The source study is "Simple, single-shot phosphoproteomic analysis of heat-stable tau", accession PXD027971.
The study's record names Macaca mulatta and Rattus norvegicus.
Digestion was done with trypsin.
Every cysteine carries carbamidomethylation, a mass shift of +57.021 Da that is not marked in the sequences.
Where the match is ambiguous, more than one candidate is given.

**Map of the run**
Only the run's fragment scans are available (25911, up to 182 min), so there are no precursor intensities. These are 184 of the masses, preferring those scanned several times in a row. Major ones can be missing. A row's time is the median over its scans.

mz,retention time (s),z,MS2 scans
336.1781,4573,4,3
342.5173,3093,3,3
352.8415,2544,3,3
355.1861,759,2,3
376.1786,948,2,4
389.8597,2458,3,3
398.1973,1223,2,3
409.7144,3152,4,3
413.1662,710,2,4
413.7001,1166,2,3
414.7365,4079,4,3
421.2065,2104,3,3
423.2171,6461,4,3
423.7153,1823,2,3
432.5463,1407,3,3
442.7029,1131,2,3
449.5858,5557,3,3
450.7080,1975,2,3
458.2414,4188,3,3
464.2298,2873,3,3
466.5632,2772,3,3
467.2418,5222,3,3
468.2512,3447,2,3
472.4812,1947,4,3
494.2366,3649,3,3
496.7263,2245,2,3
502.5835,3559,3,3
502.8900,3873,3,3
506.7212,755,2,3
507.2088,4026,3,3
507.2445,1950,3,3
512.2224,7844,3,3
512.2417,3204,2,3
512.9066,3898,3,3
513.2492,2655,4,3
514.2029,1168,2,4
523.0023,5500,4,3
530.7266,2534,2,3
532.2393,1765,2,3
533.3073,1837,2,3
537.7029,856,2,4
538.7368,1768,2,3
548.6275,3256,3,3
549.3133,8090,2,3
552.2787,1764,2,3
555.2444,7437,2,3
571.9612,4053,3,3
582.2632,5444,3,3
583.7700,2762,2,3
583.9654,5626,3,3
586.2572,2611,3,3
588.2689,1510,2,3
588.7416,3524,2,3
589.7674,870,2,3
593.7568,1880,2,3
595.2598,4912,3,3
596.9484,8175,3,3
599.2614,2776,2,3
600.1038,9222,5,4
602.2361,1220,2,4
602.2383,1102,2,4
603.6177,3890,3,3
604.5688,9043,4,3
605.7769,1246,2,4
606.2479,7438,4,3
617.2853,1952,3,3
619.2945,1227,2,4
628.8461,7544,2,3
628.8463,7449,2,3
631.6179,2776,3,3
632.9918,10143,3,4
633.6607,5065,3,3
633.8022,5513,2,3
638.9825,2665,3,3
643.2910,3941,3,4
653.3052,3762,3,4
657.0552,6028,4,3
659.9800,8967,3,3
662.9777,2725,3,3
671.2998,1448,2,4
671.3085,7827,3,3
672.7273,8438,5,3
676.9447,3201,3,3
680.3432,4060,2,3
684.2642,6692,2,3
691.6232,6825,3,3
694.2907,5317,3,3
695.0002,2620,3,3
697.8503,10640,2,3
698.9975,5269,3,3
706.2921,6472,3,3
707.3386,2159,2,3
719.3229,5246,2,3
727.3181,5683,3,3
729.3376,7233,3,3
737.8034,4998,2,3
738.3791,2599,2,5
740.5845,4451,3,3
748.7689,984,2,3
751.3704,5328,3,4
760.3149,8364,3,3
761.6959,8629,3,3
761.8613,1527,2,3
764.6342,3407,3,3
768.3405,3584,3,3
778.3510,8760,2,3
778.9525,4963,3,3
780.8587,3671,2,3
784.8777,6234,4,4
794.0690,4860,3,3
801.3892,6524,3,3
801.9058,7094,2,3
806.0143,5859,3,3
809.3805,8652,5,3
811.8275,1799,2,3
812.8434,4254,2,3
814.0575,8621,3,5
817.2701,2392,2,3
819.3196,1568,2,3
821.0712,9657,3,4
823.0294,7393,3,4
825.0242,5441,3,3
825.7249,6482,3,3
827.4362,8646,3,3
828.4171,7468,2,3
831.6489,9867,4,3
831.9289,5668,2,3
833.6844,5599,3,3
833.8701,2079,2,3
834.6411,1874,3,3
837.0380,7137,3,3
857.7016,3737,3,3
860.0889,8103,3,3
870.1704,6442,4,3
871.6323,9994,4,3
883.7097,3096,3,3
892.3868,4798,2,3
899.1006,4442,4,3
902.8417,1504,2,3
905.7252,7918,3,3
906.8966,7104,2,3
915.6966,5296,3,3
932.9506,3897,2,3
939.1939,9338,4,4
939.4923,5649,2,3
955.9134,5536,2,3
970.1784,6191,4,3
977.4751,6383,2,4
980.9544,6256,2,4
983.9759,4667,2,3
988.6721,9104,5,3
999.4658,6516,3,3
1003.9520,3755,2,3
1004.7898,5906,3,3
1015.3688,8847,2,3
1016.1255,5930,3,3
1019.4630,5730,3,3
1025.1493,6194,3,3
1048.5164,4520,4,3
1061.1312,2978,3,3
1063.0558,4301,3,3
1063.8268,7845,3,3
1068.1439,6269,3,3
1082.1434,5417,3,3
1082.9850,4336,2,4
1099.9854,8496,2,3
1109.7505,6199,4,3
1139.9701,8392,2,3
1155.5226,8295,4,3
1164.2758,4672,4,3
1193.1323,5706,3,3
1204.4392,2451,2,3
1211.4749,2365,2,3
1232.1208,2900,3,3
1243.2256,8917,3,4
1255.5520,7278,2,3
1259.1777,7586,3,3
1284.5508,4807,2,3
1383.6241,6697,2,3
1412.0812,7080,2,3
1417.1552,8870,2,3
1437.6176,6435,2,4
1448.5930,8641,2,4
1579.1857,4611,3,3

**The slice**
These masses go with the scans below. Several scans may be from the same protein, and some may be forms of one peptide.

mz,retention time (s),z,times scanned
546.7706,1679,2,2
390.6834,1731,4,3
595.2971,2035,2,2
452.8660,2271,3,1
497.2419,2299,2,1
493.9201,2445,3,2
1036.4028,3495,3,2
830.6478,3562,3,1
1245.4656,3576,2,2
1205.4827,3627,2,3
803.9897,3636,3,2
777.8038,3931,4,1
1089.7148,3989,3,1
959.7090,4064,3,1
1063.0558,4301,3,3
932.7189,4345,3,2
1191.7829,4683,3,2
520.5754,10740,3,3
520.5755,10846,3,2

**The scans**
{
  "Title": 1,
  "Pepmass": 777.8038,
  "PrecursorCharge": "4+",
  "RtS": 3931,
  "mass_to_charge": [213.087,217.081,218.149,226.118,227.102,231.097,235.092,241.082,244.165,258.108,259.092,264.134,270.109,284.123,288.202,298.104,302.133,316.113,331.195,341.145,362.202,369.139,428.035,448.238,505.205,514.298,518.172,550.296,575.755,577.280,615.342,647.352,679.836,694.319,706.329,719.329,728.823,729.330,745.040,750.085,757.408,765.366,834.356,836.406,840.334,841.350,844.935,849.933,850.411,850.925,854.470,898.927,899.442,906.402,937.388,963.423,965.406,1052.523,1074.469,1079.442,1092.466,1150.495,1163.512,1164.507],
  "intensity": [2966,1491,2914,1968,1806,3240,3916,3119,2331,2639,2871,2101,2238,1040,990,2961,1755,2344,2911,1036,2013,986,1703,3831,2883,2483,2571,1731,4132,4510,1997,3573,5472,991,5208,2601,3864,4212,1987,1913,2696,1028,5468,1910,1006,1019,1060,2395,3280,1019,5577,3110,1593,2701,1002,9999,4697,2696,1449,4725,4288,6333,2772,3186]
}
Marked peaks: 218.149 is y2 +AK | 448.238 is y4 +TE | 577.280 is y5 +E | 706.329 is y6 +E | 906.402 is y8 +EA | 963.423 is y9 +G | 1092.466 is y10 +E | 1163.512 is y11 +A | 258.108 is int AEG | 284.123 is int TEA-H2O | 298.104 is int EEG-H2O | 302.133 is int TEA | 316.113 is int EEG | 1164.507 is y11 M+1
Peptide: EGSS[+79.9663]EKEEGEQEEGETEAEGEAEETEAK as its M+1 isotope (uncertain); or EGS[+79.9663]SEKEEGEQEEGETEAEGEAEETEAK as its M+1 isotope (uncertain)

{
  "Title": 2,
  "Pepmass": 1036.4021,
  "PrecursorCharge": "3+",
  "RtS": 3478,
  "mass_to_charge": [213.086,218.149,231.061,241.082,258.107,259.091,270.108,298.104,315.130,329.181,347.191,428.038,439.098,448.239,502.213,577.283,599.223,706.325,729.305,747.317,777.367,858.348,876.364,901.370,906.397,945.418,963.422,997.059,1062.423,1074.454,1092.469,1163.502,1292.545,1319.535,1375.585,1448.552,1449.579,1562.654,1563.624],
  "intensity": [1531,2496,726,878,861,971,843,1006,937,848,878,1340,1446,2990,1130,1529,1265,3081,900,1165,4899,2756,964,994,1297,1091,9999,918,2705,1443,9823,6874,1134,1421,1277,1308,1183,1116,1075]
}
Marked peaks: 218.149 is y2 +AK | 347.191 is y3 +E | 448.239 is y4 +T | 577.283 is y5 +E | 706.325 is y6 +E | 777.367 is y7 +A | 906.397 is y8 +E | 963.422 is y9 +G | 1092.469 is y10 +E | 1163.502 is y11 +A | 1292.545 is y12 +E | 747.317 is b7 | 876.364 is b8 +E | 1062.423 is b10 +GE | 1319.535 is b12 +QE | 1448.552 is b13 +E | 329.181 is y3-H2O | 945.418 is y9-H2O | 1074.454 is y10-H2O | 1375.585 is y13-H3PO4 | 729.305 is b7-H2O | 858.348 is b8-H2O | 241.082 is int EE-H2O | 258.107 is int EQ | 259.091 is int EE | 315.130 is int GEQ
Peptide: EGSSEKEEGEQEEGET[+79.9663]EAEGEAEETEAK (secure)

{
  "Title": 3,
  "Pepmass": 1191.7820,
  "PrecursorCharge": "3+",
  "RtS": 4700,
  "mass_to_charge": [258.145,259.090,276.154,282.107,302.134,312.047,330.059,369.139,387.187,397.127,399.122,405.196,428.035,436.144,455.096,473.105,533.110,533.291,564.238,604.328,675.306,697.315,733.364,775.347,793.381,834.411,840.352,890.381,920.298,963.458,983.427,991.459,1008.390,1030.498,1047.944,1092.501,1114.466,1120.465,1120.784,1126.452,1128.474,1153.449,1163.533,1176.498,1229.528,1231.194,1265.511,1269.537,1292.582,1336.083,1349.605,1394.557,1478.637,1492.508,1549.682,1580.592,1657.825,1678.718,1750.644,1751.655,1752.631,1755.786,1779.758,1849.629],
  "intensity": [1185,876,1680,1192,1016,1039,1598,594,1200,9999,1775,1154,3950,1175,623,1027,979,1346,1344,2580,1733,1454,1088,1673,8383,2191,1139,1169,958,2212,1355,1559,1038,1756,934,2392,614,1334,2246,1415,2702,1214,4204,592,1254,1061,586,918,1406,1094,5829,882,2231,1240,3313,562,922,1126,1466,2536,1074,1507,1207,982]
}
Marked peaks: 276.154 is y2 +EK | 405.196 is y3 +E | 533.291 is y4 +K | 604.328 is y5 +A | 733.364 is y6 +E | 834.411 is y7 +T | 963.458 is y8 +E | 1092.501 is y9 +E | 1163.533 is y10 +A | 1292.582 is y11 +E | 1349.605 is y12 +G | 675.306 is y12^2 | 1478.637 is y13 +E | 1549.682 is y14 +A | 775.347 is y14^2 | 1678.718 is y15 +E | 1779.758 is y16 +T | 890.381 is y16^2 | 983.427 is y18^2 +GE | 1047.944 is y19^2 +E | 1176.498 is y21^2 +QE | 1269.537 is y23^2 +GE | 258.145 is y2-H2O | 387.187 is y3-H2O | 302.134 is int TEA
Peptide: EGS[+79.9663]S[+79.9663]EKEEGEQEEGETEAEGEAEETEAKEEK (secure)

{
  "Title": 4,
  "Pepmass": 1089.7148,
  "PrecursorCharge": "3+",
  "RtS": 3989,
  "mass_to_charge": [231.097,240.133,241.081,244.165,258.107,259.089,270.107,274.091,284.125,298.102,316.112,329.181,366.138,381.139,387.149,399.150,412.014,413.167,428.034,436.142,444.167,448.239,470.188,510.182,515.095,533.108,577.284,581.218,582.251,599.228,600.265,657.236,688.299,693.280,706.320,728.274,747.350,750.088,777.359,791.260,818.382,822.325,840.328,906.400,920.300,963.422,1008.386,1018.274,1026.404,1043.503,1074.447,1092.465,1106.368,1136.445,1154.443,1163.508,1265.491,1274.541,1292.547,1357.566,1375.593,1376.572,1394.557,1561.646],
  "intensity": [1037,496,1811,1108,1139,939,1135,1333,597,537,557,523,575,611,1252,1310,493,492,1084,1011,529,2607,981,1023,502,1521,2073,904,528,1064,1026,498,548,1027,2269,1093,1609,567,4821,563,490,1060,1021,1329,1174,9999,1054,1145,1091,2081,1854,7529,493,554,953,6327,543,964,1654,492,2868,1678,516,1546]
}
Against scan 2, this peptide measures about 159.94 Da heavier. The peaks in common include that scan's y5, y6, y7, y8, y9, y10, y11 and y12.
Marked peaks: 448.239 is y4 | 577.284 is y5 +E | 706.320 is y6 +E | 777.359 is y7 +A | 906.400 is y8 +E | 963.422 is y9 +G | 1092.465 is y10 +E | 1163.508 is y11 +A | 582.251 is y11^2 | 1292.547 is y12 +E | 329.181 is y3-H2O | 1074.447 is y10-H2O | 1274.541 is y12-H2O | 1375.593 is y13-H3PO4 | 688.299 is y13-H3PO4^2 | 728.274 is y13-H2O^2 | 1561.646 is y15-H3PO4 | 1018.274 is b8-H2O | 231.097 is int ET | 241.081 is int EE-H2O | 258.107 is int EQ | 259.089 is int EE | 298.102 is int EEG-H2O | 316.112 is int EEG | 387.149 is int EQE | 444.167 is int EGEQ
Peptide: EGS[+79.9663]S[+79.9663]EKEEGEQEEGET[+79.9663]EAEGEAEETEAK (uncertain)

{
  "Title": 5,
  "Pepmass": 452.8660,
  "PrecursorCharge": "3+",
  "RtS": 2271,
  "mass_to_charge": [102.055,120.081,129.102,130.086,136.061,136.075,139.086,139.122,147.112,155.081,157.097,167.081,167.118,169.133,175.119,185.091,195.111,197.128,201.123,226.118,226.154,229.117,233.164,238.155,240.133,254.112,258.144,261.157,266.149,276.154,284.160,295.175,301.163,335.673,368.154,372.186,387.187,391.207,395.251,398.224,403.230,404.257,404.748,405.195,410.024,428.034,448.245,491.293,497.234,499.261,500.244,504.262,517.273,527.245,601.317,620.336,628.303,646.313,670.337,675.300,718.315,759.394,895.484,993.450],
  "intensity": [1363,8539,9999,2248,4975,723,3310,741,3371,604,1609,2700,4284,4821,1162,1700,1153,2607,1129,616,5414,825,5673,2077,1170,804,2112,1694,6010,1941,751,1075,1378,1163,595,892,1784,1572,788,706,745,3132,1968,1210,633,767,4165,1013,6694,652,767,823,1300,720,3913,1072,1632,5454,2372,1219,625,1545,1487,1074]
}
Marked peaks: 147.112 is y1 +K | 276.154 is y2 +E | 405.195 is y3 +E | 504.262 is y4 +V | 601.317 is y5 +P | 301.163 is y5^2 | 993.450 is y8 +PKS[+79.9663] | 497.234 is y8^2 | 129.102 is y1-H2O | 130.086 is y1-NH3 | 258.144 is y2-H2O | 387.187 is y3-H2O | 670.337 is y6-H3PO4 | 335.673 is y6-H3PO4^2 | 895.484 is y8-H3PO4 | 448.245 is y8-H3PO4^2 | 167.081 is b2-H3PO4 | 266.149 is b3-H3PO4 | 491.293 is b5-H3PO4 | 718.315 is int PKS[+79.9663]PVE | 102.055 is imm. E
Peptide: S[+79.9663]PVPKS[+79.9663]PVEEK (secure)

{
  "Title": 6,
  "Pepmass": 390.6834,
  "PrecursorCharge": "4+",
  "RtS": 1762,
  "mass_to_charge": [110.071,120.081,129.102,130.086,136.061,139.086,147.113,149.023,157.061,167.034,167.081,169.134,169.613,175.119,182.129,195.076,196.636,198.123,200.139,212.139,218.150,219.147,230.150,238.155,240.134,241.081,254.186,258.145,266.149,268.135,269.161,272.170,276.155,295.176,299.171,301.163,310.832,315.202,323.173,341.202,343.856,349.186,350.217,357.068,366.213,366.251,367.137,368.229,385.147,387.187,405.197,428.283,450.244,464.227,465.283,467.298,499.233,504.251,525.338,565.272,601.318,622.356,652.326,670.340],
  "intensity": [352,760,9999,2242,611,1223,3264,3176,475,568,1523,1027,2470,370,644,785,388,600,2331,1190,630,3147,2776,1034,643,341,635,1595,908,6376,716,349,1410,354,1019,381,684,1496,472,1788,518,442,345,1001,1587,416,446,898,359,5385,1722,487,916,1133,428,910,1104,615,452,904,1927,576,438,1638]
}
Marked peaks: 147.113 is y1 +K | 276.155 is y2 +E | 405.197 is y3 +E | 601.318 is y5 +PV | 301.163 is y5^2 | 499.233 is y8^2 +TKS[+79.9663] | 200.139 is b2 +AK | 367.137 is b3 +S[+79.9663] | 129.102 is y1-H2O | 130.086 is y1-NH3 | 258.145 is y2-H2O | 387.187 is y3-H2O | 670.340 is y6-H3PO4 | 450.244 is y8-H3PO4^2 | 182.129 is b2-H2O | 269.161 is b3-H3PO4 | 366.213 is b4-H3PO4 | 465.283 is b5-H3PO4
Peptide: AKS[+79.9663]PVTKS[+79.9663]PVEEK (probable); or AKS[+79.9663]PVT[+79.9663]KSPVEEK (outside chance)

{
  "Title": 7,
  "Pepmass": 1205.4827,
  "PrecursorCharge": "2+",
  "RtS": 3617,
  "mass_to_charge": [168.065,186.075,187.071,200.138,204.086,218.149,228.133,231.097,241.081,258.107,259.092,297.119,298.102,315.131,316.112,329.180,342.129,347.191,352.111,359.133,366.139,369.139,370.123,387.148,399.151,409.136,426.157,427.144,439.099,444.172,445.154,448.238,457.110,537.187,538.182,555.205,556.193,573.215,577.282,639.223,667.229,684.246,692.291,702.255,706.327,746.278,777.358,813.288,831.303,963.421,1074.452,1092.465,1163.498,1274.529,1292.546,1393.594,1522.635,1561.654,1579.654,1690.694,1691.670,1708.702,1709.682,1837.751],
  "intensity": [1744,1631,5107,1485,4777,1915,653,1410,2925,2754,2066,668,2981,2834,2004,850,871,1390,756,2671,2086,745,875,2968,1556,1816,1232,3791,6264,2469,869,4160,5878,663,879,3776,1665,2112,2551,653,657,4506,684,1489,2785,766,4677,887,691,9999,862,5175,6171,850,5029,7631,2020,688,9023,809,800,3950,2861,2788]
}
Relative to scan 2, the neutral mass is about 697.23 Da lighter. The peaks in common include scan 2's y4, y5, y6, y7, y9, y10, y11 and y12.
Marked peaks: 218.149 is y2 +AK | 347.191 is y3 +E | 448.238 is y4 +T | 577.282 is y5 +E | 706.327 is y6 +E | 777.358 is y7 +A | 963.421 is y9 +GE | 1092.465 is y10 +E | 1163.498 is y11 +A | 1292.546 is y12 +E | 1393.594 is y13 +T | 1522.635 is y14 +E | 1579.654 is y15 +G | 1708.702 is y16 +E | 1837.751 is y17 +E | 259.092 is b2 +EE | 316.112 is b3 +G | 445.154 is b4 +E | 573.215 is b5 +Q | 702.255 is b6 +E | 831.303 is b7 +E | 200.138 is y2-H2O | 329.180 is y3-H2O | 1074.452 is y10-H2O | 1274.529 is y12-H2O | 1561.654 is y15-H2O | 1690.694 is y16-H2O | 1691.670 is y16-NH3 | 241.081 is b2-H2O | 298.102 is b3-H2O | 427.144 is b4-H2O | 555.205 is b5-H2O | 556.193 is b5-NH3 | 684.246 is b6-H2O | 813.288 is b7-H2O | 231.097 is a2 | 187.071 is int EG | 258.107 is int EQ | 297.119 is int GEQ-H2O | 315.131 is int GEQ | 369.139 is int EQE-H2O | 387.148 is int EQE | 444.172 is int EGEQ
Peptide: EEGEQEEGETEAEGEAEETEAK (secure)

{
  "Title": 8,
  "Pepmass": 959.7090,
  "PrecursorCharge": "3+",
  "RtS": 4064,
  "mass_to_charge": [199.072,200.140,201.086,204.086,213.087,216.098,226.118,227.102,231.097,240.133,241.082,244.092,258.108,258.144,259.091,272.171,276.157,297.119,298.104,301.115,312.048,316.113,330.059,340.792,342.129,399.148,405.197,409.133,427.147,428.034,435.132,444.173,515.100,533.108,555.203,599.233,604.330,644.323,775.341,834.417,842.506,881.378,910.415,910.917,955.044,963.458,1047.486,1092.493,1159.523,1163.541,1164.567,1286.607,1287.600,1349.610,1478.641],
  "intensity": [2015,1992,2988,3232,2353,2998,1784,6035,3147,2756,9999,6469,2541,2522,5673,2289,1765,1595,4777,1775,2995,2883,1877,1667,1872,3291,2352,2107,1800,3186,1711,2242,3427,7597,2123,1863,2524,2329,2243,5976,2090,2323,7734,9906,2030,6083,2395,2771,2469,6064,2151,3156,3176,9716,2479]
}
Marked peaks: 276.157 is y2 +EK | 405.197 is y3 +E | 604.330 is y5 +AK | 834.417 is y7 +TE | 963.458 is y8 +E | 1092.493 is y9 +E | 1163.541 is y10 +A | 1349.610 is y12 +GE | 1478.641 is y13 +E | 775.341 is y14^2 +A | 259.091 is b2 +EE | 316.113 is b3 +G | 258.144 is y2-H2O | 881.378 is y16-H3PO4^2 | 241.082 is b2-H2O | 298.104 is b3-H2O | 427.147 is b4-H2O | 555.203 is b5-H2O | 231.097 is a2 | 200.140 is int AK | 201.086 is int EA | 258.108 is int EQ | 444.173 is int EGEQ
Peptide: EEGEQEEGET[+79.9663]EAEGEAEETEAKEEK as its M+1 isotope (secure)

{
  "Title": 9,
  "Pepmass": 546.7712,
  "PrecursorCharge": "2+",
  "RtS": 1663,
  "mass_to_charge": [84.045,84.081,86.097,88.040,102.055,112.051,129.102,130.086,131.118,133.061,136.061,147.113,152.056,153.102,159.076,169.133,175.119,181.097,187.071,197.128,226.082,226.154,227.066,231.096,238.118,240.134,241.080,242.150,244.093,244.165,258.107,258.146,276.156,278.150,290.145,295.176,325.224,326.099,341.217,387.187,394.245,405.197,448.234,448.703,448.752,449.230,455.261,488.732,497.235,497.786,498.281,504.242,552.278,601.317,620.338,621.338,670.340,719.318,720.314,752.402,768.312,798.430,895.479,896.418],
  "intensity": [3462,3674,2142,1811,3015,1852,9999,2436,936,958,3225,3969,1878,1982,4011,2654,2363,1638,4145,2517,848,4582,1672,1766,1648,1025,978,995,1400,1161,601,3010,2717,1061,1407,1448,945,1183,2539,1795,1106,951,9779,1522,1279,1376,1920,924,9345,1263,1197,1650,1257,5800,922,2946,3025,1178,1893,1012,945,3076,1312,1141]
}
Compared with scan 5, the neutral mass is about 264.05 Da lighter. The peaks in common include scan 5's y1, y2, y3, y5 and y8^2.
Marked peaks: 147.113 is y1 +K | 276.156 is y2 +E | 405.197 is y3 +E | 601.317 is y5 +PV | 768.312 is y6 +S[+79.9663] | 896.418 is y7 +K | 448.703 is y7^2 | 497.235 is y8^2 +P | 197.128 is b2 +VP | 325.224 is b3 +K | 129.102 is y1-H2O | 130.086 is y1-NH3 | 258.146 is y2-H2O | 387.187 is y3-H2O | 798.430 is y7-H3PO4 | 895.479 is y8-H3PO4 | 394.245 is b4-H3PO4 | 670.340 is b6-H2O | 169.133 is a2 | 497.786 is prec-H3PO4^2 | 84.045 is imm. E-H2O | 84.081 is imm. K-NH3 | 102.055 is imm. E
Peptide: VPKS[+79.9663]PVEEK (secure)

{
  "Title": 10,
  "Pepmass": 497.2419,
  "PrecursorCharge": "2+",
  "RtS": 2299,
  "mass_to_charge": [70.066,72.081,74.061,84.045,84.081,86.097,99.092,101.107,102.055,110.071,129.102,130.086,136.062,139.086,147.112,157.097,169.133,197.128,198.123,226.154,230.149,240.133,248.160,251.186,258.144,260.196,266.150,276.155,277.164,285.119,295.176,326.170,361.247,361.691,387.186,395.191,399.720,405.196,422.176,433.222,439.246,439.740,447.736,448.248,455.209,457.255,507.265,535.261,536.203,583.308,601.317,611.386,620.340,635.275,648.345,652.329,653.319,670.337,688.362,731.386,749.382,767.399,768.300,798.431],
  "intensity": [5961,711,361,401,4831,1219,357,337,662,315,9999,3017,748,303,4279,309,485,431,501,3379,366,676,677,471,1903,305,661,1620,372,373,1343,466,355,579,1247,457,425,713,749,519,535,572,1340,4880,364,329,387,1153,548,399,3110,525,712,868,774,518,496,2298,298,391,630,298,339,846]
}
Against scan 9, the neutral mass is about 99.06 Da lighter. Recurring here: scan 9's y1, y2, y3 and y5.
Marked peaks: 147.112 is y1 +K | 276.155 is y2 +E | 405.196 is y3 +E | 601.317 is y5 +PV | 226.154 is b2 +PK | 129.102 is y1-H2O | 130.086 is y1-NH3 | 258.144 is y2-H2O | 387.186 is y3-H2O | 583.308 is y5-H2O | 670.337 is y6-H3PO4 | 798.431 is y7-H3PO4 | 399.720 is y7-H3PO4^2 | 295.176 is b3-H3PO4 | 620.340 is b6-H3PO4 | 749.382 is b7-H3PO4 | 448.248 is prec-H3PO4^2 | 169.133 is int PV-CO | 197.128 is int PV | 326.170 is int PVE | 455.209 is int PVEE | 70.066 is imm. P | 72.081 is imm. V | 84.045 is imm. E-H2O | 84.081 is imm. K-NH3 | 101.107 is imm. K | 102.055 is imm. E
Peptide: PKS[+79.9663]PVEEK (probable)

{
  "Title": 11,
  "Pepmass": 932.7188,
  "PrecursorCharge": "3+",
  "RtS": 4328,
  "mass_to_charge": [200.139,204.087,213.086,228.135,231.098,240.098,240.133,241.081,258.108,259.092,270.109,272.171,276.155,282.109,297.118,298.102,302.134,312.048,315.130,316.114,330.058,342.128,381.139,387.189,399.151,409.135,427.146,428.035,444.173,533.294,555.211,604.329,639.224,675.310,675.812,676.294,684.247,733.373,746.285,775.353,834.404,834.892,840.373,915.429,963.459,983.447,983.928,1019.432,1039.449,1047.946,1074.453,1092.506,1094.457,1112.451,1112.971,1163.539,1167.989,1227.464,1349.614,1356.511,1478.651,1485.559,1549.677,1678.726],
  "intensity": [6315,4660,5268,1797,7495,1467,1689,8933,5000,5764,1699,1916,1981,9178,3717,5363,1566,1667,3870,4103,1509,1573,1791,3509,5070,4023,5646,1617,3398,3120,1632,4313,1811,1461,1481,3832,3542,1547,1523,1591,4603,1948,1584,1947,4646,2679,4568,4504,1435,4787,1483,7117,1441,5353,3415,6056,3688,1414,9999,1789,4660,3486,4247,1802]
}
Against scan 7, this peptide measures about 386.18 Da heavier. Recurring here: that scan's b2 and b3. Shifted by that mass: scan 7's y2 to 604.329 (y5 here), y3 to 733.373 (y6 here), y5 to 963.459 (y8 here), y6 to 1092.506 (y9 here), y7 to 1163.539 (y10 here).
Marked peaks: 276.155 is y2 +EK | 533.294 is y4 +KE | 604.329 is y5 +A | 733.373 is y6 +E | 963.459 is y8 +ET | 1092.506 is y9 +E | 1163.539 is y10 +A | 1349.614 is y12 +GE | 675.310 is y12^2 | 1478.651 is y13 +E | 1549.677 is y14 +A | 775.353 is y14^2 | 1678.726 is y15 +E | 1047.946 is y19^2 | 1112.451 is y20^2 +E | 259.092 is b2 +EE | 316.114 is b3 +G | 387.189 is y3-H2O | 1167.989 is y21-NH3^2 | 241.081 is b2-H2O | 298.102 is b3-H2O | 427.146 is b4-H2O | 555.211 is b5-H2O | 684.247 is b6-H2O | 231.098 is a2 | 200.139 is int AK | 240.098 is int EQ-H2O | 258.108 is int EQ | 297.118 is int GEQ-H2O | 302.134 is int TEA | 315.130 is int GEQ | 444.173 is int EGEQ | 675.812 is y12^2 M+1
Peptide: EEGEQEEGETEAEGEAEETEAKEEK (secure)

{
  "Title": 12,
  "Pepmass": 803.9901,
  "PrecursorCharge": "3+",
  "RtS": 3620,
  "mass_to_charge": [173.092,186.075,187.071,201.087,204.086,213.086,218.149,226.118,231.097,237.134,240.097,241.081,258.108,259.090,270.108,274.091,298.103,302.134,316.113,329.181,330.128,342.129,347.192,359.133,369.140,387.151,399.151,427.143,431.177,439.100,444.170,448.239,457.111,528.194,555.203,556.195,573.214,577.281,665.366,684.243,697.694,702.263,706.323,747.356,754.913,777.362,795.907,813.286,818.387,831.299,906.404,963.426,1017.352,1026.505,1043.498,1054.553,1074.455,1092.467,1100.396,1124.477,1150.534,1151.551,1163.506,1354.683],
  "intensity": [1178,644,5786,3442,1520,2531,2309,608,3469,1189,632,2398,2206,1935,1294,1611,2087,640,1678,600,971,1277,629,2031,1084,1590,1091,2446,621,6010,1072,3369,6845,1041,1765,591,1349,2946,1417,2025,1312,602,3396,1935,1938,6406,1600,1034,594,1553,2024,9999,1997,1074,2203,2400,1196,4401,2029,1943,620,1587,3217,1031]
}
The same neutral mass as scan 7, in a different charge state and at about the same time. Recurring here: that scan's y3, y4, y5, y6, y7, y9, y10 and y11.
Marked peaks: 218.149 is y2 +AK | 347.192 is y3 +E | 448.239 is y4 +T | 577.281 is y5 +E | 706.323 is y6 +E | 777.362 is y7 +A | 906.404 is y8 +E | 963.426 is y9 +G | 1092.467 is y10 +E | 1163.506 is y11 +A | 259.090 is b2 +EE | 316.113 is b3 +G | 573.214 is b5 +EQ | 702.263 is b6 +E | 831.299 is b7 +E | 1017.352 is b9 +GE | 329.181 is y3-H2O | 1074.455 is y10-H2O | 241.081 is b2-H2O | 298.103 is b3-H2O | 427.143 is b4-H2O | 555.203 is b5-H2O | 684.243 is b6-H2O | 813.286 is b7-H2O | 1100.396 is b10-H2O | 231.097 is a2 | 173.092 is int EA-CO | 187.071 is int EG | 201.087 is int EA | 240.097 is int EQ-H2O | 258.108 is int EQ | 302.134 is int TEA | 330.128 is int EAE | 369.140 is int EQE-H2O | 387.151 is int EQE | 431.177 is int ETEA | 444.170 is int EGEQ
Peptide: EEGEQEEGETEAEGEAEETEAK (secure)

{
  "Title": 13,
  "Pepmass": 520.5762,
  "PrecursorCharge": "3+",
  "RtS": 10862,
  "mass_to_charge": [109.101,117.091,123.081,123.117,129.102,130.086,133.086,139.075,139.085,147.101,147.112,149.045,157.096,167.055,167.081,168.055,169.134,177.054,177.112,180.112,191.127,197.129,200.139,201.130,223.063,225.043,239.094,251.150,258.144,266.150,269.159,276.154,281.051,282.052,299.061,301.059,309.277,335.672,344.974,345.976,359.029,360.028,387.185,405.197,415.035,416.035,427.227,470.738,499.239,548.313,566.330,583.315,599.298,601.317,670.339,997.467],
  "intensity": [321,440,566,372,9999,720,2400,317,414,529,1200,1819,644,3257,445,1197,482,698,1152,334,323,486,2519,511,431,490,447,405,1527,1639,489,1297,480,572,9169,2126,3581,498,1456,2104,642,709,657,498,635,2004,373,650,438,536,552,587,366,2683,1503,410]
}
The same neutral mass as scan 6, in a different charge state, but 152 min later. Recurring here: that scan's b2, y1, y2, y3 and y5.
Marked peaks: 147.112 is y1 +K | 276.154 is y2 +E | 405.197 is y3 +E | 601.317 is y5 +PV | 200.139 is b2 +AK | 129.102 is y1-H2O | 130.086 is y1-NH3 | 258.144 is y2-H2O | 387.185 is y3-H2O | 670.339 is y6-H3PO4 | 335.672 is y6-H3PO4^2 | 269.159 is b3-H3PO4 | 566.330 is b6-H3PO4
Peptide: AKS[+79.9663]PVTKS[+79.9663]PVEEK (secure)

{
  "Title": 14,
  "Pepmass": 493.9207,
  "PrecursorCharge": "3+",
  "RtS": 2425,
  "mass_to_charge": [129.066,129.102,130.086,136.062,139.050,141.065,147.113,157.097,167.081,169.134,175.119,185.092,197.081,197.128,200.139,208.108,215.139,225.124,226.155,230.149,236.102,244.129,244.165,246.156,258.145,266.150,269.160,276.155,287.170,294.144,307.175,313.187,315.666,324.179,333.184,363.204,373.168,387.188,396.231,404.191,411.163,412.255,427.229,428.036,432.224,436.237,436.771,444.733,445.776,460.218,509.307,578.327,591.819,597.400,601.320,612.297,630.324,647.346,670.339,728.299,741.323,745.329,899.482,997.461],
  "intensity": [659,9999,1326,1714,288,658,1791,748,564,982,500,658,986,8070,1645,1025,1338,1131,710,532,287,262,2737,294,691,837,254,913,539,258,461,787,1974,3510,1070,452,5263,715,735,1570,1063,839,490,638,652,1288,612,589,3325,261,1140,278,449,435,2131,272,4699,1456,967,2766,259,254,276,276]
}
Compared with scan 6, the neutral mass is about 79.96 Da lighter. Shared peaks include scan 6's b2, y1, y2 and y5. Moved by the same mass: scan 6's b3 to 287.170.
Marked peaks: 147.113 is y1 +K | 276.155 is y2 +E | 601.320 is y5 +PVE | 997.461 is y8 +TKS[+79.9663] | 200.139 is b2 +AK | 287.170 is b3 +S | 129.102 is y1-H2O | 130.086 is y1-NH3 | 258.145 is y2-H2O | 387.188 is y3-H2O | 670.339 is y6-H3PO4 | 899.482 is y8-H3PO4 | 591.819 is y11-H3PO4^2 | 269.160 is b3-H2O
Peptide: AKSPVTKS[+79.9663]PVEEK (probable)

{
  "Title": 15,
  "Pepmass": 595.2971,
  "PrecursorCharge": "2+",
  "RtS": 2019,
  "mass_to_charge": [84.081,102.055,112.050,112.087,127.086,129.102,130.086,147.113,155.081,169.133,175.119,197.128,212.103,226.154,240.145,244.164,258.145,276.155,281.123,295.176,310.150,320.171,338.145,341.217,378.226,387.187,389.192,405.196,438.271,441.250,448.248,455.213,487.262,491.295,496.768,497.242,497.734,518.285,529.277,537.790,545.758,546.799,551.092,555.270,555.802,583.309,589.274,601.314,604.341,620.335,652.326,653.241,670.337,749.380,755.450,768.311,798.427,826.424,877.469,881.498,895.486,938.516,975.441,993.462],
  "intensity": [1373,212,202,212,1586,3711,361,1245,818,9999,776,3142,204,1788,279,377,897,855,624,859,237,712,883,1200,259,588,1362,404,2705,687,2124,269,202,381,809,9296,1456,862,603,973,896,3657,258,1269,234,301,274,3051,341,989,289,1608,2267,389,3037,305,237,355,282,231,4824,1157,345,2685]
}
Compared with scan 9, the neutral mass is about 97.05 Da heavier. Recurring here: that scan's y1, y2, y3, y5, y6 and y8^2. Moved by the same mass: scan 9's y7 to 993.462 (y8 here).
Marked peaks: 147.113 is y1 +K | 276.155 is y2 +E | 405.196 is y3 +E | 601.314 is y5 +PV | 768.311 is y6 +S[+79.9663] | 993.462 is y8 +PK | 497.242 is y8^2 | 197.128 is b2 +PV | 589.274 is b5 +PKS[+79.9663] | 129.102 is y1-H2O | 130.086 is y1-NH3 | 258.145 is y2-H2O | 387.187 is y3-H2O | 583.309 is y5-H2O | 670.337 is y6-H3PO4 | 798.427 is y7-H3PO4 | 895.486 is y8-H3PO4 | 975.441 is y8-H2O | 448.248 is y8-H3PO4^2 | 491.295 is b5-H3PO4 | 169.133 is a2 | 226.154 is int PK | 455.213 is int PVEE | 84.081 is imm. K-NH3 | 102.055 is imm. E
Peptide: PVPKS[+79.9663]PVEEK (secure)

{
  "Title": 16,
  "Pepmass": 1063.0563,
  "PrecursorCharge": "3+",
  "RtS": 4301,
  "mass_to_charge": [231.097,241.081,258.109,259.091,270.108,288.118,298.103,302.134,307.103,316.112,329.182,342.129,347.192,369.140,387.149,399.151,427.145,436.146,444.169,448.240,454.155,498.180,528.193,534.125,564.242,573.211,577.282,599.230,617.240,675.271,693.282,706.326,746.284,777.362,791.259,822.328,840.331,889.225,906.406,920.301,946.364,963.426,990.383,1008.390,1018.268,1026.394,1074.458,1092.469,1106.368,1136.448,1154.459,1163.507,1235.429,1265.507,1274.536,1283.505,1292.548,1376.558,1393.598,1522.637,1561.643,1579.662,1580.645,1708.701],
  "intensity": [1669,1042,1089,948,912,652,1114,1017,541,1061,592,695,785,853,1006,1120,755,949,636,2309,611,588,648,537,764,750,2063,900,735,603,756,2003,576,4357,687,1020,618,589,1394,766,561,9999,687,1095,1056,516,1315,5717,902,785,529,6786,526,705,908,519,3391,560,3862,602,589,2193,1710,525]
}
Compared with scan 2, this peptide measures about 79.96 Da heavier. The peaks in common include scan 2's y5, y6, y7, y8, y9, y10, y11 and y12.
Marked peaks: 347.192 is y3 +EAK | 448.240 is y4 +T | 577.282 is y5 +E | 706.326 is y6 +E | 777.362 is y7 +A | 906.406 is y8 +E | 963.426 is y9 +G | 1092.469 is y10 +E | 1163.507 is y11 +A | 1292.548 is y12 +E | 1393.598 is y13 +T | 1522.637 is y14 +E | 1579.662 is y15 +G | 1708.701 is y16 +E | 329.182 is y3-H2O | 1074.458 is y10-H2O | 1274.536 is y12-H2O | 1376.558 is y13-NH3 | 1561.643 is y15-H2O | 231.097 is int ET | 241.081 is int EE-H2O | 258.109 is int EQ | 259.091 is int EE | 270.108 is int GET-H2O | 288.118 is int GET | 298.103 is int EEG-H2O | 302.134 is int TEA | 316.112 is int EEG | 369.140 is int EQE-H2O | 387.149 is int EQE | 444.169 is int EGEQ
Peptide: EGS[+79.9663]S[+79.9663]EKEEGEQEEGETEAEGEAEETEAK (secure)

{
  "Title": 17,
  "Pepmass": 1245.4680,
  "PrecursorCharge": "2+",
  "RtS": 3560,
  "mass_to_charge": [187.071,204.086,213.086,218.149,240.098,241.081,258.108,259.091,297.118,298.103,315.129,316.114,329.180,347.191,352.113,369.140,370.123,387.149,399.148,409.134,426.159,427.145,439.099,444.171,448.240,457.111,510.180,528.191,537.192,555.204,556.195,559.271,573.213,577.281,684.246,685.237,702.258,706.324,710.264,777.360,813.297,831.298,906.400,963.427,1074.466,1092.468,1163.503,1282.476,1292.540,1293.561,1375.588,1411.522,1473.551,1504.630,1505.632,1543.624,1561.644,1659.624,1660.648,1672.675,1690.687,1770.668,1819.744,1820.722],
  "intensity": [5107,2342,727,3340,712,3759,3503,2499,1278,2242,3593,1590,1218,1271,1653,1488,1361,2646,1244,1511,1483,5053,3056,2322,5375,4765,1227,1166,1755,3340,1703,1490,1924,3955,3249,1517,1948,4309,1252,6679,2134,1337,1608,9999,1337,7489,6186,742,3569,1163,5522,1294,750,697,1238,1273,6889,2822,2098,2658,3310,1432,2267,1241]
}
Against scan 7, the neutral mass is about 79.97 Da heavier. Shared peaks include scan 7's y4, y5, y6, y7, y9, y10, y11 and y12. Shifted by that mass: scan 7's y13 to 1473.551, y15 to 1659.624.
Marked peaks: 218.149 is y2 +AK | 347.191 is y3 +E | 448.240 is y4 +T | 577.281 is y5 +E | 706.324 is y6 +E | 777.360 is y7 +A | 906.400 is y8 +E | 963.427 is y9 +G | 1092.468 is y10 +E | 1163.503 is y11 +A | 1292.540 is y12 +E | 1473.551 is y13 +T[+79.9663] | 1659.624 is y15 +GE | 259.091 is b2 +EE | 316.114 is b3 +G | 573.213 is b5 +EQ | 702.258 is b6 +E | 831.298 is b7 +E | 329.180 is y3-H2O | 559.271 is y5-H2O | 1074.466 is y10-H2O | 1375.588 is y13-H3PO4 | 1504.630 is y14-H3PO4 | 1561.644 is y15-H3PO4 | 1690.687 is y16-H3PO4 | 1770.668 is y16-H2O | 1819.744 is y17-H3PO4 | 241.081 is b2-H2O | 298.103 is b3-H2O | 427.145 is b4-H2O | 555.204 is b5-H2O | 684.246 is b6-H2O | 685.237 is b6-NH3 | 813.297 is b7-H2O | 187.071 is int EG | 240.098 is int EQ-H2O | 258.108 is int EQ | 297.118 is int GEQ-H2O | 315.129 is int GEQ | 369.140 is int EQE-H2O | 387.149 is int EQE | 444.171 is int EGEQ | 1505.632 is y14-H3PO4 M+1
Peptide: EEGEQEEGET[+79.9663]EAEGEAEETEAK (secure)

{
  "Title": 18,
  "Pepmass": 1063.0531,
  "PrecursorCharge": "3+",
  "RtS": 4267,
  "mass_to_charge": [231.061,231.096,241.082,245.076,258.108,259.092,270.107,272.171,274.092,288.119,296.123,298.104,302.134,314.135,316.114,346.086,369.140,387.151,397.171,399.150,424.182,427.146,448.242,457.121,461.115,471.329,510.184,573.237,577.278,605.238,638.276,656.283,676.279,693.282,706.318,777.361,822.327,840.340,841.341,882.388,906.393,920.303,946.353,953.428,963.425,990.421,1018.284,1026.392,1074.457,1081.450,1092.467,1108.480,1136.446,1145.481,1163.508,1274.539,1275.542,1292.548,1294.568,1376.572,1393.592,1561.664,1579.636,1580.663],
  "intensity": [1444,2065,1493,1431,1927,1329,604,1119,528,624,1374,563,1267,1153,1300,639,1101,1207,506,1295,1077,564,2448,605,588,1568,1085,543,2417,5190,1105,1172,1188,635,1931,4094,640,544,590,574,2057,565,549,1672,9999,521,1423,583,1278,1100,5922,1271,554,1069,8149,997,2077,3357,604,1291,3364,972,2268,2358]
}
Same precursor as scan 16. Shared peaks include scan 16's y7, y8, y9, y10, y11, y12, y13 and y15.
Marked peaks: 448.242 is y4 | 577.278 is y5 +E | 706.318 is y6 +E | 777.361 is y7 +A | 906.393 is y8 +E | 963.425 is y9 +G | 1092.467 is y10 +E | 1163.508 is y11 +A | 1292.548 is y12 +E | 1393.592 is y13 +T | 1579.636 is y15 +GE | 1074.457 is y10-H2O | 1145.481 is y11-H2O | 1274.539 is y12-H2O | 1275.542 is y12-NH3 | 638.276 is y12-NH3^2 | 1376.572 is y13-NH3 | 1561.664 is y15-H2O | 1018.284 is b8-H2O | 231.096 is int ET | 241.082 is int EE-H2O | 258.108 is int EQ | 259.092 is int EE | 270.107 is int GET-H2O | 288.119 is int GET | 298.104 is int EEG-H2O | 302.134 is int TEA | 316.114 is int EEG | 369.140 is int EQE-H2O | 387.151 is int EQE
Peptide: EGS[+79.9663]S[+79.9663]EKEEGEQEEGETEAEGEAEETEAK (probable)

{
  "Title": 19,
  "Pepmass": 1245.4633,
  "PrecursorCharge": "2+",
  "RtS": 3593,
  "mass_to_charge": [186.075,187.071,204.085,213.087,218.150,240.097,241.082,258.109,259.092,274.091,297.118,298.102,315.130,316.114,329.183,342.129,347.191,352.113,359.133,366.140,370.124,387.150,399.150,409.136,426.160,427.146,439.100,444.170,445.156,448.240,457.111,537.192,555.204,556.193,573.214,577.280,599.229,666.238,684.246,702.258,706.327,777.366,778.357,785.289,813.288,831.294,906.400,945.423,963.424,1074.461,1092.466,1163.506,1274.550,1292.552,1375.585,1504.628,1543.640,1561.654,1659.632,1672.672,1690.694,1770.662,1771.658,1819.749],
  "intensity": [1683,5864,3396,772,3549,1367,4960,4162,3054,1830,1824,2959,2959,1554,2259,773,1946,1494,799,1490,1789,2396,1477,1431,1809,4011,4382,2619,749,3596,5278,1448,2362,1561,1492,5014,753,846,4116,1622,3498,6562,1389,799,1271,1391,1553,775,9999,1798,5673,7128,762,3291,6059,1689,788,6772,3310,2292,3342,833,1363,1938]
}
The same precursor as scan 17. Shared peaks include scan 17's y6, y7, y8, y9, y10, y11, y12 and y15.
Marked peaks: 218.150 is y2 +AK | 347.191 is y3 +E | 448.240 is y4 +T | 577.280 is y5 +E | 706.327 is y6 +E | 777.366 is y7 +A | 906.400 is y8 +E | 963.424 is y9 +G | 1092.466 is y10 +E | 1163.506 is y11 +A | 1292.552 is y12 +E | 1659.632 is y15 +GET[+79.9663] | 259.092 is b2 +EE | 316.114 is b3 +G | 445.156 is b4 +E | 573.214 is b5 +Q | 702.258 is b6 +E | 831.294 is b7 +E | 329.183 is y3-H2O | 945.423 is y9-H2O | 1074.461 is y10-H2O | 1274.550 is y12-H2O | 1375.585 is y13-H3PO4 | 1504.628 is y14-H3PO4 | 1561.654 is y15-H3PO4 | 1690.694 is y16-H3PO4 | 1770.662 is y16-H2O | 1771.658 is y16-NH3 | 1819.749 is y17-H3PO4 | 241.082 is b2-H2O | 298.102 is b3-H2O | 427.146 is b4-H2O | 555.204 is b5-H2O | 556.193 is b5-NH3 | 684.246 is b6-H2O | 813.288 is b7-H2O | 187.071 is int EG | 240.097 is int EQ-H2O | 258.109 is int EQ | 297.118 is int GEQ-H2O | 315.130 is int GEQ | 387.150 is int EQE | 444.170 is int EGEQ
Peptide: EEGEQEEGET[+79.9663]EAEGEAEETEAK (secure)

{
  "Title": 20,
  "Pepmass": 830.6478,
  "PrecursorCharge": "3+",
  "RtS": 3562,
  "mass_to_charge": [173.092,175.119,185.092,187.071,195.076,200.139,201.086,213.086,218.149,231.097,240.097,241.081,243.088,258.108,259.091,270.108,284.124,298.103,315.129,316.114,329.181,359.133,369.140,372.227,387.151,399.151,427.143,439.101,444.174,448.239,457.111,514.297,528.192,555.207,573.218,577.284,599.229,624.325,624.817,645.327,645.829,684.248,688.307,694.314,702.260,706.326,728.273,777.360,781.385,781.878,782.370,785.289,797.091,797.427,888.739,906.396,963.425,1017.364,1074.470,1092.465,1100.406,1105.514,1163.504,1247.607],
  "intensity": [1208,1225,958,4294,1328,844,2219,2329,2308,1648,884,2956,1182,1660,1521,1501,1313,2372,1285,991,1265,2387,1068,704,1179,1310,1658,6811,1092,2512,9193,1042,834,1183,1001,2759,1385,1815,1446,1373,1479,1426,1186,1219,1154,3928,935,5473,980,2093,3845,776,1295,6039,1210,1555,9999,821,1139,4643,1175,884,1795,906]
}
The same neutral mass as scan 17, at another charge and at about the same time. Shared peaks include that scan's y4, y5, y6, y7, y8, y9, y10 and y11.
Marked peaks: 218.149 is y2 +AK | 448.239 is y4 +TE | 577.284 is y5 +E | 706.326 is y6 +E | 777.360 is y7 +A | 906.396 is y8 +E | 963.425 is y9 +G | 1092.465 is y10 +E | 1163.504 is y11 +A | 259.091 is b2 +EE | 316.114 is b3 +G | 573.218 is b5 +EQ | 702.260 is b6 +E | 1017.364 is b9 +EGE | 200.139 is y2-H2O | 329.181 is y3-H2O | 688.307 is y6-H2O | 728.273 is y13-H2O^2 | 241.081 is b2-H2O | 298.103 is b3-H2O | 427.143 is b4-H2O | 555.207 is b5-H2O | 684.248 is b6-H2O | 1100.406 is b10-H3PO4 | 231.097 is a2 | 173.092 is int EA-CO | 187.071 is int EG | 201.086 is int EA | 240.097 is int EQ-H2O | 258.108 is int EQ | 315.129 is int GEQ | 369.140 is int EQE-H2O | 387.151 is int EQE | 444.174 is int EGEQ
Peptide: EEGEQEEGET[+79.9663]EAEGEAEETEAK (secure)

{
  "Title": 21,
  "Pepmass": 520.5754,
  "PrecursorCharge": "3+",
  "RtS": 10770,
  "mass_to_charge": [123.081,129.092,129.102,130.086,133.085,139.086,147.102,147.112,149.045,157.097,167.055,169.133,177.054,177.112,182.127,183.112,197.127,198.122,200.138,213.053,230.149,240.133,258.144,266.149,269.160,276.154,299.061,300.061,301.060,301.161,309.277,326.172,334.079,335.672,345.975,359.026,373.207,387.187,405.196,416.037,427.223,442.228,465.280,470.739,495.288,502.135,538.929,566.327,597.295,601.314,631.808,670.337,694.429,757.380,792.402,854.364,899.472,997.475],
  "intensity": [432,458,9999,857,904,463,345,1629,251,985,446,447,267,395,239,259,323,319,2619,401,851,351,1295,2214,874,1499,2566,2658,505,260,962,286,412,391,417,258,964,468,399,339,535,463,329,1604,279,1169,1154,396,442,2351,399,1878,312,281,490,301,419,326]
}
Same neutral mass as scan 6, in a different charge state, but 150 min later. The peaks in common include that scan's b2, y1, y2, y3, y5 and y5^2.
Marked peaks: 147.112 is y1 +K | 276.154 is y2 +E | 405.196 is y3 +E | 601.314 is y5 +PV | 301.161 is y5^2 | 597.295 is y10^2 | 200.138 is b2 +AK | 792.402 is b7 | 129.102 is y1-H2O | 130.086 is y1-NH3 | 258.144 is y2-H2O | 387.187 is y3-H2O | 670.337 is y6-H3PO4 | 335.672 is y6-H3PO4^2 | 899.472 is y8-H3PO4 | 631.808 is y11-H3PO4^2 | 182.127 is b2-H2O | 183.112 is b2-NH3 | 269.160 is b3-H3PO4 | 465.280 is b5-H3PO4 | 566.327 is b6-H3PO4 | 694.429 is b7-H3PO4 | 326.172 is int PVE
Peptide: AKS[+79.9663]PVTKS[+79.9663]PVEEK (secure)

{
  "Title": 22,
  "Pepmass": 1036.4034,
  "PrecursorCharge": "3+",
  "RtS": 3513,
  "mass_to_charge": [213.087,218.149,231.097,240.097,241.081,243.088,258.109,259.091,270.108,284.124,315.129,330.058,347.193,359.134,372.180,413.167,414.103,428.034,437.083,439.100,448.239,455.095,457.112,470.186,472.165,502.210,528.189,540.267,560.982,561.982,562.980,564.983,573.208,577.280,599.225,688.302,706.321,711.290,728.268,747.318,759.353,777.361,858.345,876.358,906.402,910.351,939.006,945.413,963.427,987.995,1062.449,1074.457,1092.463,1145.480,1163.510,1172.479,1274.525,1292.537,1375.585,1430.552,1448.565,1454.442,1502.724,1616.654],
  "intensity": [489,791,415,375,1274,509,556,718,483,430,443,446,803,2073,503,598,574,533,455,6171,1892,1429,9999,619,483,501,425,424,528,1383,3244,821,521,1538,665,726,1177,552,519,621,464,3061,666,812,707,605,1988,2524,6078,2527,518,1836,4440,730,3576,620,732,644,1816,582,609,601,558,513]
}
The same precursor as scan 2. Shared peaks include scan 2's y5, y6, y7, y8, y9, y10, y11 and y12.
Marked peaks: 218.149 is y2 +AK | 347.193 is y3 +E | 448.239 is y4 +T | 577.280 is y5 +E | 706.321 is y6 +E | 777.361 is y7 +A | 906.402 is y8 +E | 963.427 is y9 +G | 1092.463 is y10 +E | 1163.510 is y11 +A | 1292.537 is y12 +E | 747.318 is b7 | 876.358 is b8 +E | 1448.565 is b13 | 688.302 is y6-H2O | 759.353 is y7-H2O | 945.413 is y9-H2O | 1074.457 is y10-H2O | 1145.480 is y11-H2O | 1274.525 is y12-H2O | 1375.585 is y13-H3PO4 | 728.268 is y13-H2O^2 | 472.165 is b5-H2O | 858.345 is b8-H2O | 1172.479 is b11-H2O | 1430.552 is b13-H2O | 213.087 is int ET-H2O | 231.097 is int ET | 240.097 is int EQ-H2O | 241.081 is int EE-H2O | 258.109 is int EQ | 259.091 is int EE | 315.129 is int GEQ
Peptide: EGSSEKEEGEQEEGET[+79.9663]EAEGEAEETEAK (probable)

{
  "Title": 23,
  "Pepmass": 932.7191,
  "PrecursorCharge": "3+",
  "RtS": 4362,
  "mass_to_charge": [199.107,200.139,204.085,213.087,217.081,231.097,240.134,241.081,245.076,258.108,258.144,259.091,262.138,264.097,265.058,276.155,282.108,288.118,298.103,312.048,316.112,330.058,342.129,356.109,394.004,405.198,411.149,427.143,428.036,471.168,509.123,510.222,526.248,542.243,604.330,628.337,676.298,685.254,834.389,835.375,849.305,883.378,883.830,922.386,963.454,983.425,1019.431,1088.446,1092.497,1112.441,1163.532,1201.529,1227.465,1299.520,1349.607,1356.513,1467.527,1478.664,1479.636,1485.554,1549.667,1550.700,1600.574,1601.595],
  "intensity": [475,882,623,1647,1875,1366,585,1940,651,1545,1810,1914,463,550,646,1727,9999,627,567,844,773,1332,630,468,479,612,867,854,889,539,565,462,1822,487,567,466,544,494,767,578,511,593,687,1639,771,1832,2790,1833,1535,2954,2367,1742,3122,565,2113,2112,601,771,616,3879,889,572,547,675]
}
Same precursor as scan 11. Recurring here: scan 11's y2, y5, y8, y9, y10, y12, y13 and y14.
Marked peaks: 276.155 is y2 +EK | 405.198 is y3 +E | 604.330 is y5 +AK | 963.454 is y8 +ETE | 1092.497 is y9 +E | 1163.532 is y10 +A | 1349.607 is y12 +GE | 1478.664 is y13 +E | 1549.667 is y14 +A | 983.425 is y18^2 | 259.091 is b2 +EE | 316.112 is b3 +G | 258.144 is y2-H2O | 241.081 is b2-H2O | 298.103 is b3-H2O | 427.143 is b4-H2O | 231.097 is a2 | 288.118 is a3 | 258.108 is int AEG
Peptide: EEGEQEEGETEAEGEAEETEAKEEK (secure)

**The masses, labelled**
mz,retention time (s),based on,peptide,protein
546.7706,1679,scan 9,VPKS[+79.9663]PVEEK,NEFM
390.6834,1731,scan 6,AKS[+79.9663]PVTKS[+79.9663]PVEEK (site uncertain),NEFM
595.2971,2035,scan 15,PVPKS[+79.9663]PVEEK,NEFM
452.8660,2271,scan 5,S[+79.9663]PVPKS[+79.9663]PVEEK,NEFM
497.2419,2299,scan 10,PKS[+79.9663]PVEEK,NEFM
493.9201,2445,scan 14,AKSPVTKS[+79.9663]PVEEK,NEFM
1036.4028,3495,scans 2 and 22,EGSSEKEEGEQEEGET[+79.9663]EAEGEAEETEAK,NEFM
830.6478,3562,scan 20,EEGEQEEGET[+79.9663]EAEGEAEETEAK,NEFM
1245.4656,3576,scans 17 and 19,EEGEQEEGET[+79.9663]EAEGEAEETEAK,NEFM
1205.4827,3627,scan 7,EEGEQEEGETEAEGEAEETEAK,NEFM
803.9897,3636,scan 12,EEGEQEEGETEAEGEAEETEAK,NEFM
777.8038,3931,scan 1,EGSS[+79.9663]EKEEGEQEEGETEAEGEAEETEAK as its M+1 isotope (site uncertain),NEFM
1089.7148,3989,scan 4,EGS[+79.9663]S[+79.9663]EKEEGEQEEGET[+79.9663]EAEGEAEETEAK (uncertain),"NEFM, if the peptide is right"
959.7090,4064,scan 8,EEGEQEEGET[+79.9663]EAEGEAEETEAKEEK as its M+1 isotope,NEFM
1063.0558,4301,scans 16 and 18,EGS[+79.9663]S[+79.9663]EKEEGEQEEGETEAEGEAEETEAK,NEFM
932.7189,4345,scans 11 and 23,EEGEQEEGETEAEGEAEETEAKEEK,NEFM
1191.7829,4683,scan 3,EGS[+79.9663]S[+79.9663]EKEEGEQEEGETEAEGEAEETEAKEEK,NEFM
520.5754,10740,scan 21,AKS[+79.9663]PVTKS[+79.9663]PVEEK,NEFM
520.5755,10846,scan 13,AKS[+79.9663]PVTKS[+79.9663]PVEEK,NEFM

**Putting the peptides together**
- Scans 1, 2, 3, 5, 6, 7, 8, 9, 10, 11, 12, 13, 14, 15, 16, 17, 18, 19, 20, 21, 22 and 23: 9 peptides of Neurofilament medium polypeptide (NEFM, F6XT64). These scans cover residues 559-589 and 618-641 of its 919 residues. Scan 4 may belong here too.